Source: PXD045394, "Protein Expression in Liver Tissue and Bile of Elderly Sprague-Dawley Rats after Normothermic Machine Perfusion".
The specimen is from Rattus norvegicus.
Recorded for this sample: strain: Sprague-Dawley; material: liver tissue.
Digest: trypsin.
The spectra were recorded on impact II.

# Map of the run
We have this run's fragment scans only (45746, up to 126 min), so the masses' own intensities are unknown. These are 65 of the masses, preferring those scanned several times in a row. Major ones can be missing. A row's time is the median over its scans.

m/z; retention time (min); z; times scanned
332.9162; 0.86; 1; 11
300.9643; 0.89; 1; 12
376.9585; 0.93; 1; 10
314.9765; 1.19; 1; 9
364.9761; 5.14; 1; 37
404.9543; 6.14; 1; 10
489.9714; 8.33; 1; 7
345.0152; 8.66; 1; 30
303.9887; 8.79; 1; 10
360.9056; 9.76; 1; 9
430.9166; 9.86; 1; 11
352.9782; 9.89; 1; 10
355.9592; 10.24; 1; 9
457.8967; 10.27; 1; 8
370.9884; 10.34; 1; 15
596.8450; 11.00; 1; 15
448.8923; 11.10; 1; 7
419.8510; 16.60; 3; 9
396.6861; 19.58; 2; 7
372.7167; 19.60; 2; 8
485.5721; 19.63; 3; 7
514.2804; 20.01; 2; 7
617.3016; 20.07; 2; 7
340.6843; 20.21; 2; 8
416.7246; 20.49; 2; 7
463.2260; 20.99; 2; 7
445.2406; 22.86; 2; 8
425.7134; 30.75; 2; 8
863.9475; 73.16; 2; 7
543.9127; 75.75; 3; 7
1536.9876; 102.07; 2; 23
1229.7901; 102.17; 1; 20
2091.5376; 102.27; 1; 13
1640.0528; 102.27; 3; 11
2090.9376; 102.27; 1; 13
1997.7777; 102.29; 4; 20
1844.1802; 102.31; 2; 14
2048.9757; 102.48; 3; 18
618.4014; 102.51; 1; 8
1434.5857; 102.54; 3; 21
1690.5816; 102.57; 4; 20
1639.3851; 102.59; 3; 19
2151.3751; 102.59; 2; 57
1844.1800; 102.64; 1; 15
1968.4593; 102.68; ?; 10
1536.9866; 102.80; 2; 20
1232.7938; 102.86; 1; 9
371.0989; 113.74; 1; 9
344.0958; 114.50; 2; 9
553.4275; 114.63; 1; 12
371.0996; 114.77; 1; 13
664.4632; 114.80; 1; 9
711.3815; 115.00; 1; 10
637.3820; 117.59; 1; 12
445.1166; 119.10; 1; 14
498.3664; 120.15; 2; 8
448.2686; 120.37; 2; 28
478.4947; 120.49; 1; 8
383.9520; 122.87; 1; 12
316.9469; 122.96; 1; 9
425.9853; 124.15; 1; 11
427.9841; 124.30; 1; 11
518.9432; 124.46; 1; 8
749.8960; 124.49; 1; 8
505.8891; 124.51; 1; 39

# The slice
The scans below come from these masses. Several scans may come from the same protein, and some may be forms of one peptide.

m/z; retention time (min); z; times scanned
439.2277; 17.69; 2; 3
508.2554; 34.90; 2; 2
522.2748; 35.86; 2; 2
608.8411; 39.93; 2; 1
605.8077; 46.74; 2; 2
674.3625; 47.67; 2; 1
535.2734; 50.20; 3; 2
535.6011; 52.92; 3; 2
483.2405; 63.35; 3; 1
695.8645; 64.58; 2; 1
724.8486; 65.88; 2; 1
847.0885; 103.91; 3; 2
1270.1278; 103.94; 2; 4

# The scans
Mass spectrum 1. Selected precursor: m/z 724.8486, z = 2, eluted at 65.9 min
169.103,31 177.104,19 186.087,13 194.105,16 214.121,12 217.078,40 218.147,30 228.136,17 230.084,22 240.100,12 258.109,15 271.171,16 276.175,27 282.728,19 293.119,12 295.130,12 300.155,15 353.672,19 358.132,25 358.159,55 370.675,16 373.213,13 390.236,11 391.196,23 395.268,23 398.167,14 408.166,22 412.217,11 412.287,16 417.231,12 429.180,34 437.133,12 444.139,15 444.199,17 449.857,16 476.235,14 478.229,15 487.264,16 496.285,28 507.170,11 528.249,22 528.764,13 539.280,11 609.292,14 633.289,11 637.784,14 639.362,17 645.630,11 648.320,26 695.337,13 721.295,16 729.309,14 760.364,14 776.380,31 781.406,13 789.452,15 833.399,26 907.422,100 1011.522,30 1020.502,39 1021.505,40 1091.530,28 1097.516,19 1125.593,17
Candidate sequences:
#1 DEIAIMETINN(+0.98)GK	0.30
#2 DEIAIMETIN(+0.98)NGK	0.10
From: 4-trimethylaminobutyraldehyde dehydrogenase (Aldh9a1, Q9JLJ3), if the peptide is right
Explained peaks for the first candidate: y8 (907.422), b3 (358.159), a2 (217.078), y9 isotope (1021.505), y9 (1020.502), y7 (776.380), y10 (1091.530)

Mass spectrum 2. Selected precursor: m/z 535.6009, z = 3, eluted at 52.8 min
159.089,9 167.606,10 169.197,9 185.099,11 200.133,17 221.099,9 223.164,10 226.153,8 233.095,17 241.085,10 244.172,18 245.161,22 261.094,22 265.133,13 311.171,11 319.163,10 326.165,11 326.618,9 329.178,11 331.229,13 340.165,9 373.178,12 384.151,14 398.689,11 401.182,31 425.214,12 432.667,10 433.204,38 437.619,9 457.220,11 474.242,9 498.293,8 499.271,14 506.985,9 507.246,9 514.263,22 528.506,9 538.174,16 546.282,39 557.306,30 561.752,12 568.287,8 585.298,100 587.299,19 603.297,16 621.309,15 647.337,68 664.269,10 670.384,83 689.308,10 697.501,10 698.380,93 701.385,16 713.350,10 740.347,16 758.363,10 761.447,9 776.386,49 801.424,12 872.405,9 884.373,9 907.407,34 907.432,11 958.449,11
Candidate sequences:
#1 RDEIAIMETINN(+0.98)GK	0.90
#2 RDEIAIMETIN(+0.98)NGK	0.05
From: 4-trimethylaminobutyraldehyde dehydrogenase (Aldh9a1, Q9JLJ3)
Explained peaks for the first candidate: b5 (585.298), b6 (698.380), a6 (670.384), y6 (647.337), y7 (776.386), y5 (546.282), y4 (433.204), y8 (907.407), b3 (401.182), a5 (557.306), b4 (514.263), b3-NH3 (384.151), y5-NH3²⁺ (265.133), a3 (373.178), b8 (958.449), y3 (319.163), y7-H2O (758.363)

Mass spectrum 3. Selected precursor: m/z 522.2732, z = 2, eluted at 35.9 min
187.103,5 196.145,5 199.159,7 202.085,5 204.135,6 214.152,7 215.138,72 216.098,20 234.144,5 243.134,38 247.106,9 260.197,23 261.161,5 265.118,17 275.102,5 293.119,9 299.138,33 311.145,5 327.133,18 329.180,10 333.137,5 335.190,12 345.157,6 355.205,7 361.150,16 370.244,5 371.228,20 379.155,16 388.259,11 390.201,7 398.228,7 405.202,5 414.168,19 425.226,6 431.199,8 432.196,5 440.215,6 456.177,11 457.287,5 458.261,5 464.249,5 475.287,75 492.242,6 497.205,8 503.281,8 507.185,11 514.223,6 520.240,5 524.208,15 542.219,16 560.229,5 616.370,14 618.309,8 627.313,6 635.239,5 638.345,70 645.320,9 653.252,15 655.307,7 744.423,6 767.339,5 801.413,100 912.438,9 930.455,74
Candidate sequences:
#1 IEYYSQLK	0.99
From: 4-trimethylaminobutyraldehyde dehydrogenase (Aldh9a1, Q9JLJ3)
Explained peaks: y6 (801.413), y4 (475.287), y7 (930.455), a2 (215.138), y5 (638.345), b2 (243.134), internal YY-CO (299.138), y2 (260.197), internal SQ (216.098), y3-NH3 (371.228), internal YYS (414.168), internal YY (327.133), internal EYY (456.177), y3 (388.259), internal SQL (329.180), y7-H2O (912.438), internal YSQL (492.242), y4-NH3 (458.261), y3-H2O (370.244)

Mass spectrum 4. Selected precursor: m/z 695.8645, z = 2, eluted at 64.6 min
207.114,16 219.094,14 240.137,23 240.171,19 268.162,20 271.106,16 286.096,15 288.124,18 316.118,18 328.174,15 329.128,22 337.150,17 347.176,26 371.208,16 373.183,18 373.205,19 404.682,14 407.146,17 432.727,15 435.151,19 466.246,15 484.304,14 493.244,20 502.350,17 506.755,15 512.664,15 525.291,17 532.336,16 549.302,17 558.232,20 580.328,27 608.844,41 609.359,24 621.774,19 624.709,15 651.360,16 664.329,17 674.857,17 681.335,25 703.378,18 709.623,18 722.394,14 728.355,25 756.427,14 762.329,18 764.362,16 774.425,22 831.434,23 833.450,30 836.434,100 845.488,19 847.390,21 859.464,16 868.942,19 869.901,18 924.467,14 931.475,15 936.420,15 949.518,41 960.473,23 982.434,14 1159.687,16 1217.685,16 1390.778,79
Candidate sequences:
#1 (+43.01)-MGPLINAPHLER	0.90
From: 4-trimethylaminobutyraldehyde dehydrogenase (Aldh9a1, Q9JLJ3)
Explained peaks: y7 (836.434), y11²⁺ (608.844), y8 (949.518), y10²⁺ (580.328), b3 (329.128), y5 (651.360), y6 (722.394)

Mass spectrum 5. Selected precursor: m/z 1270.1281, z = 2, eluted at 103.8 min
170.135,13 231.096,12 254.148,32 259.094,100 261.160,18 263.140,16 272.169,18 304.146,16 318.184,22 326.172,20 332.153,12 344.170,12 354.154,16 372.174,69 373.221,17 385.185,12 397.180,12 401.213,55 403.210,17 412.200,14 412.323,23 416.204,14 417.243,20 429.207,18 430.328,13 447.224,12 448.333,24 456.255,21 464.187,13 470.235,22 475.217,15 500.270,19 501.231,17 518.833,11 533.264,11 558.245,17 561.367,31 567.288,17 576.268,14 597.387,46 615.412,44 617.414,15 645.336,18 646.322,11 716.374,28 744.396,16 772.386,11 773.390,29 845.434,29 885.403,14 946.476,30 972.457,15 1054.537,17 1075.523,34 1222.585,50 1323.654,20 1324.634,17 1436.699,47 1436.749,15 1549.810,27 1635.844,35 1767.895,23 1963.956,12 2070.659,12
Candidate sequences:
#1 EEIFGPVMSILTFETEAEVLER	0.99
From: 4-trimethylaminobutyraldehyde dehydrogenase (Aldh9a1, Q9JLJ3)
Explained peaks: b2 (259.094), b3 (372.174), y10 (1222.585), y9 (1075.523), internal GPV (254.148), y8 (946.476), y7 (845.434), y13 (1549.810), y15 (1767.895), y3 (417.243), y11 (1323.654), b4-H2O (501.231), b5-H2O (558.245), a7 (744.396), y12 (1436.749), b9-H2O (972.457), b5 (576.268), b8-H2O (885.403), internal EIFG (447.224), a2 (231.096), b7 (772.386)

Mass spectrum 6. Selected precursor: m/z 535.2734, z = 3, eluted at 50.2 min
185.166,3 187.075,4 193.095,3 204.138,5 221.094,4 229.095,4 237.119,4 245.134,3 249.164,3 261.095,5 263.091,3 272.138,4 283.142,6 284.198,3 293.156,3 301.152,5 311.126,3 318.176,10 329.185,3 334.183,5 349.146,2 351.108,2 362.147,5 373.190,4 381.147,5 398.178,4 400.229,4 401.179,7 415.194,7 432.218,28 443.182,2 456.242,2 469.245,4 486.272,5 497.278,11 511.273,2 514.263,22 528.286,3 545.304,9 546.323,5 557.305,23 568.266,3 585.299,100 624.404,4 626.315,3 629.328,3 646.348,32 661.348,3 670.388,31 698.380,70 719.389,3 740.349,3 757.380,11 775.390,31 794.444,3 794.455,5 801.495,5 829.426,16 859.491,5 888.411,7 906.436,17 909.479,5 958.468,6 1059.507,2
Relative to scan 2, the neutral mass is about 0.98 Da lighter. Shared peaks include that scan's b3, b4, b5, b6 and b8. Moved by the same mass: that scan's y3 to 318.176, y4 to 432.218, y5 to 545.304, y6 to 646.348, y7 to 775.390.
Candidate sequences:
#1 RDEIAIMETINNGK	0.99
From: 4-trimethylaminobutyraldehyde dehydrogenase (Aldh9a1, Q9JLJ3)
Explained peaks: b5 (585.299), b6 (698.380), y6 (646.348), y7 (775.390), a6 (670.388), y4 (432.218), a5 (557.305), b4 (514.263), y8 (906.436), b7 (829.426), y7-H2O (757.380), y3 (318.176), y5 (545.304), b3 (401.179), y8-H2O (888.411), y4-NH3 (415.194), b8 (958.468), y2 (204.138), y3-NH3 (301.152), internal NN (229.095), b2 (272.138), a3 (373.190), y5-NH3 (528.286), b5²⁺ (293.156), y6-NH3 (629.328), b5-NH3 (568.266), internal IM (245.134), b9 (1059.507)

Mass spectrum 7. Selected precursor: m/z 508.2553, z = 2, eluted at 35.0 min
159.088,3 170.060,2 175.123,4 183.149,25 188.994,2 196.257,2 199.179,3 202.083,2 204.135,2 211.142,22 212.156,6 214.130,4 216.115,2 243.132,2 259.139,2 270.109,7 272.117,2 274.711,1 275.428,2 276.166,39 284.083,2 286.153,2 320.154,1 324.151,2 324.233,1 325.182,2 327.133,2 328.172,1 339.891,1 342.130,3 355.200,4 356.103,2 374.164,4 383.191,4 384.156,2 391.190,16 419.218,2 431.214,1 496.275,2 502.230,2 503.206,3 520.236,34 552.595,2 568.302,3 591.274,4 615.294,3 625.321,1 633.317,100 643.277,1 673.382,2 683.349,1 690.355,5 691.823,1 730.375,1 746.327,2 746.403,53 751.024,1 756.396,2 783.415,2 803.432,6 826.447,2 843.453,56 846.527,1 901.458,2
Candidate sequences:
#1 GDPLLEDTR	0.99
From: 4-trimethylaminobutyraldehyde dehydrogenase (Aldh9a1, Q9JLJ3)
Explained peaks: y5 (633.317), y7 (843.453), y6 (746.403), y2 (276.166), y4 (520.236), internal PL-CO (183.149), internal PL (211.142), y3 (391.190), b3 (270.109), y3-NH3 (374.164), b4 (383.191), y4-NH3 (503.206), internal LE (243.132), y4-H2O (502.230), y2-NH3 (259.139), b5 (496.275), b6 (625.321)

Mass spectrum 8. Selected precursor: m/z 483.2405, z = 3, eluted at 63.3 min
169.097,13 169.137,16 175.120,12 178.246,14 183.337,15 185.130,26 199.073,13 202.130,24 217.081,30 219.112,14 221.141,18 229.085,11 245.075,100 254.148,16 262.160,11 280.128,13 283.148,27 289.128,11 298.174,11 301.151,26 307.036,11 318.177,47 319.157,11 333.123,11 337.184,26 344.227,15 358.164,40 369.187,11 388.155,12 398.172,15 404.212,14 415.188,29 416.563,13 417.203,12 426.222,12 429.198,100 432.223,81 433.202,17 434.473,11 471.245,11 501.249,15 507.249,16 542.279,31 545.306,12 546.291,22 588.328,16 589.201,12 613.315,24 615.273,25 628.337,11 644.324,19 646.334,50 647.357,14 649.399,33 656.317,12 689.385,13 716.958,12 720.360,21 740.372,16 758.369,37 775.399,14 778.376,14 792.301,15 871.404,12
Compared with scan 6, the neutral mass is about 156.10 Da lighter. Recurring here: scan 6's y3, y4, y5 and y7. Moved by the same mass: that scan's b3 to 245.075 (b2 here), b4 to 358.164 (b3 here), b5 to 429.198 (b4 here), b6 to 542.279 (b5 here).
Candidate sequences:
#1 DEIAIMETINNGK	0.99
From: 4-trimethylaminobutyraldehyde dehydrogenase (Aldh9a1, Q9JLJ3)
Explained peaks: b2 (245.075), b4 (429.198), y4 (432.223), y3 (318.177), b3 (358.164), y7-NH3 (758.369), b5 (542.279), a2 (217.081), y4-NH3 (415.188), y3-NH3 (301.151), internal IA (185.130), y9-H2O²⁺ (501.249), y7 (775.399), y5 (545.306), y6-H2O (628.337)

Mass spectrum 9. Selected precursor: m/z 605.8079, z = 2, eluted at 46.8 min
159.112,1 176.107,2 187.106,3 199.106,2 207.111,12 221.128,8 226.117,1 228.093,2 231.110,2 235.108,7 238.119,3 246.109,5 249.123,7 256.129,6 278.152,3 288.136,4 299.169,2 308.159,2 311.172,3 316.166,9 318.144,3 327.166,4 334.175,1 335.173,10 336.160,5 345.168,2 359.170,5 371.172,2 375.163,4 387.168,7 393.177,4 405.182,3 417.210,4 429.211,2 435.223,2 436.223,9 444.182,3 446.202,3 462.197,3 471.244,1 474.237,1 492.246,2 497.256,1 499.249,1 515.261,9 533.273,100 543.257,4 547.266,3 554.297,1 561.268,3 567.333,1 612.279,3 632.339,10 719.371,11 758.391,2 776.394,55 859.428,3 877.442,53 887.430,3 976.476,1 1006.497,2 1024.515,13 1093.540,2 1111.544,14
Candidate sequences:
#1 VSFTGSVPTGMK	0.99
From: 4-trimethylaminobutyraldehyde dehydrogenase (Aldh9a1, Q9JLJ3)
Explained peaks: y5 (533.273), y8 (776.394), y9 (877.442), y11 (1111.544), y10 (1024.515), internal SF-CO (207.111), y7 (719.371), y6 (632.339), y3 (335.173), y4 (436.223), b3-H2O (316.166), y5-H2O (515.261), internal FT-CO (221.128), internal FT (249.123), internal SF (235.108), internal PTGM (387.168), internal PTG (256.129), internal TGS (246.109), b4-H2O (417.210), internal SFTG (393.177), internal PTG-H2O (238.119), y11-H2O²⁺ (547.266), y2 (278.152), b6-H2O (561.268), y9-H2O (859.428), b2 (187.106), y3-NH3 (318.144), internal PT (199.106), y10-H2O (1006.497), y11-H2O (1093.540), y8-H2O (758.391), y6-NH3²⁺ (308.159), internal FT-H2O (231.110), b5 (492.246), b4 (435.223), a2 (159.112), b5-H2O (474.237), b3 (334.175)

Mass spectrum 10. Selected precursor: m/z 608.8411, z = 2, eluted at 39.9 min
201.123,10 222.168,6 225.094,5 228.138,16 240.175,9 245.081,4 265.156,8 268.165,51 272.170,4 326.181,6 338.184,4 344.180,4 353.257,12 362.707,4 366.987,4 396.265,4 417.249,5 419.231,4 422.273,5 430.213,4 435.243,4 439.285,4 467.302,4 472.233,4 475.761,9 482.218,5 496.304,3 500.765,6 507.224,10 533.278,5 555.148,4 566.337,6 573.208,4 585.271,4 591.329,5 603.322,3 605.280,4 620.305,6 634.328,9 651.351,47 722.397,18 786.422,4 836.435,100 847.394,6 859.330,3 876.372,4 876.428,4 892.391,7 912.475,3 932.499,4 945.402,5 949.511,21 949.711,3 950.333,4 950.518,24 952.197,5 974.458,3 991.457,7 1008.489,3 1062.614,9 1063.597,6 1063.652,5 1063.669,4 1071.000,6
Compared with scan 4, this peptide measures about 174.05 Da lighter. The peaks in common include that scan's y5, y6, y7 and y8.
Candidate sequences:
#1 GPLINAPHLER	0.99
From: 4-trimethylaminobutyraldehyde dehydrogenase (Aldh9a1, Q9JLJ3)
Explained peaks: y7 (836.435), b3 (268.165), y5 (651.351), y8 isotope (950.518), y8 (949.511), y6 (722.397), a3 (240.175), y5-NH3 (634.328), y9 (1062.614), b6 (566.337), y5²⁺ (326.181), y3 (417.249), y8-NH3 (932.499)

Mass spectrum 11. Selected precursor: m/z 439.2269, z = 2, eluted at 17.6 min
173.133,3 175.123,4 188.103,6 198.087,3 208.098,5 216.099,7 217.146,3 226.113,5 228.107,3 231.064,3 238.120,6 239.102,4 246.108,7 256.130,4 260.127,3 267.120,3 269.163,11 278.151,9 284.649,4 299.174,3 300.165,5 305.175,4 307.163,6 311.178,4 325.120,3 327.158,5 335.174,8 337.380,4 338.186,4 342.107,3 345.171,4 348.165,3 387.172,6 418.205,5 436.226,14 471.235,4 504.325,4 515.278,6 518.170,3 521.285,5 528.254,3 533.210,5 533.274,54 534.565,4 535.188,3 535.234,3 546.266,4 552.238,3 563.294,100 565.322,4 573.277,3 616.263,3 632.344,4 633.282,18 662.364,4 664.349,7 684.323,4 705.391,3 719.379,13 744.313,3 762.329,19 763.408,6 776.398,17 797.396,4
Relative to scan 9, this peptide measures about 333.16 Da lighter. The peaks in common include scan 9's y2, y3, y4, y5, y6, y7 and y8.
Candidate sequences:
#1 TGSVPTGMK	0.99
From: 4-trimethylaminobutyraldehyde dehydrogenase (Aldh9a1, Q9JLJ3)
Explained peaks: y5 (533.274), y8 (776.398), y4 (436.226), y7 (719.379), y2 (278.151), y3 (335.174), b3 (246.108), internal PTGM (387.172), internal PTG-H2O (238.120), y4-H2O (418.205), y6 (632.344), b4 (345.171), internal PTG (256.130)

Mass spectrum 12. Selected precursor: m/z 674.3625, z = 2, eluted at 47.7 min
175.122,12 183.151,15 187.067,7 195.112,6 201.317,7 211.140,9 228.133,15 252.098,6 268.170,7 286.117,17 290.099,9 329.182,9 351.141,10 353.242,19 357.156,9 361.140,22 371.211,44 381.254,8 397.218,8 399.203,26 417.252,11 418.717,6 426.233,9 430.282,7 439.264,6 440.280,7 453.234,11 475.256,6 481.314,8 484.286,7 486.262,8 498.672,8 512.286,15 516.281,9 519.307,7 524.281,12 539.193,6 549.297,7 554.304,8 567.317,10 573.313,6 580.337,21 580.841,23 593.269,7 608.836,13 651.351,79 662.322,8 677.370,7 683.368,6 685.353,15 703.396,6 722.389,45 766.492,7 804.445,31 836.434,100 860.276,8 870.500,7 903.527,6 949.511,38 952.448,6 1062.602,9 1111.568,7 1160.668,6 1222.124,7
Against scan 4, this peptide measures about 43.00 Da lighter. Recurring here: scan 4's y5, y6, y7, y8, y10²⁺ and y11²⁺. Shifted by that mass: scan 4's b3 to 286.117.
Candidate sequences:
#1 MGPLINAPHLER	0.99
From: 4-trimethylaminobutyraldehyde dehydrogenase (Aldh9a1, Q9JLJ3)
Explained peaks: y7 (836.434), y5 (651.351), y6 (722.389), a4 (371.211), y8 (949.511), b4 (399.203), y10²⁺ isotope (580.841), y10²⁺ (580.337), b3 (286.117), internal IN (228.133), b5 (512.286), y11²⁺ (608.836), y1 (175.122), y3 (417.252), y9 (1062.602), y4 (554.304), y7²⁺ (418.717), y8²⁺ (475.256)

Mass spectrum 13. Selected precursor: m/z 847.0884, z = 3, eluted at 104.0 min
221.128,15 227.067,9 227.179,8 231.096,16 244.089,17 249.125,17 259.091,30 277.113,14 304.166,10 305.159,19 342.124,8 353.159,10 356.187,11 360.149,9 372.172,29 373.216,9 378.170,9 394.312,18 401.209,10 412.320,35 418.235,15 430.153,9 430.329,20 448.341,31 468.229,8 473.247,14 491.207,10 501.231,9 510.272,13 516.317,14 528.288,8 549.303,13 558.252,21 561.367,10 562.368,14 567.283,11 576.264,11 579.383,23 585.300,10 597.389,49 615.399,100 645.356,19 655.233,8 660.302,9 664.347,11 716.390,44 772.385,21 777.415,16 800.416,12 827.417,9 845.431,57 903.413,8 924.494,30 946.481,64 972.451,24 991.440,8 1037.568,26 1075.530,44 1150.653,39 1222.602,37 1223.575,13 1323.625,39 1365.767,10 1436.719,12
Same neutral mass as scan 5, at another charge and at about the same time. The peaks in common include that scan's b5, b7, y7, y8, y9, y10, y11 and y12.
Candidate sequences:
#1 EEIFGPVMSILTFETEAEVLER	0.99
From: 4-trimethylaminobutyraldehyde dehydrogenase (Aldh9a1, Q9JLJ3)
Explained peaks: y8 (946.481), y7 (845.431), y9 (1075.530), y6 (716.390), y11 (1323.625), y10 (1222.602), b2 (259.091), b3 (372.172), b9-H2O (972.451), b7 (772.385), b5-H2O (558.252), y5 (645.356), a2 (231.096), y4 (516.317), y12 (1436.719), b5 (576.264), y2 (304.166), y7-H2O (827.417), b4-H2O (501.231), b8 (903.413)

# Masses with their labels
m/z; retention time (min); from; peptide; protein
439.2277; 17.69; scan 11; TGSVPTGMK; Aldh9a1
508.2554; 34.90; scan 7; GDPLLEDTR; Aldh9a1
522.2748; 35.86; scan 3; IEYYSQLK; Aldh9a1
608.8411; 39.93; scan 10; GPLINAPHLER; Aldh9a1
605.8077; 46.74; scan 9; VSFTGSVPTGMK; Aldh9a1
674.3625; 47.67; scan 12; MGPLINAPHLER; Aldh9a1
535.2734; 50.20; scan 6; RDEIAIMETINNGK; Aldh9a1
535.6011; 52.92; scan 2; RDEIAIMETINN(+0.98)GK (site uncertain); Aldh9a1
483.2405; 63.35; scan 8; DEIAIMETINNGK; Aldh9a1
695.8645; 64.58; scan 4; (+43.01)-MGPLINAPHLER; Aldh9a1
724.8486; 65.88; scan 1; DEIAIMETINN(+0.98)GK (only a guess); Aldh9a1, if the peptide is right
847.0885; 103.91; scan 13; EEIFGPVMSILTFETEAEVLER; Aldh9a1
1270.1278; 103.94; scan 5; EEIFGPVMSILTFETEAEVLER; Aldh9a1

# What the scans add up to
- Scans 2, 3, 4, 5, 6, 7, 8, 9, 10, 11, 12 and 13: 9 peptides of 4-trimethylaminobutyraldehyde dehydrogenase (Aldh9a1, Q9JLJ3). These scans cover residues 88-101, 228-239, 318-338, 390-411 and 474-481 of its 494 residues. Scan 1 may belong here too.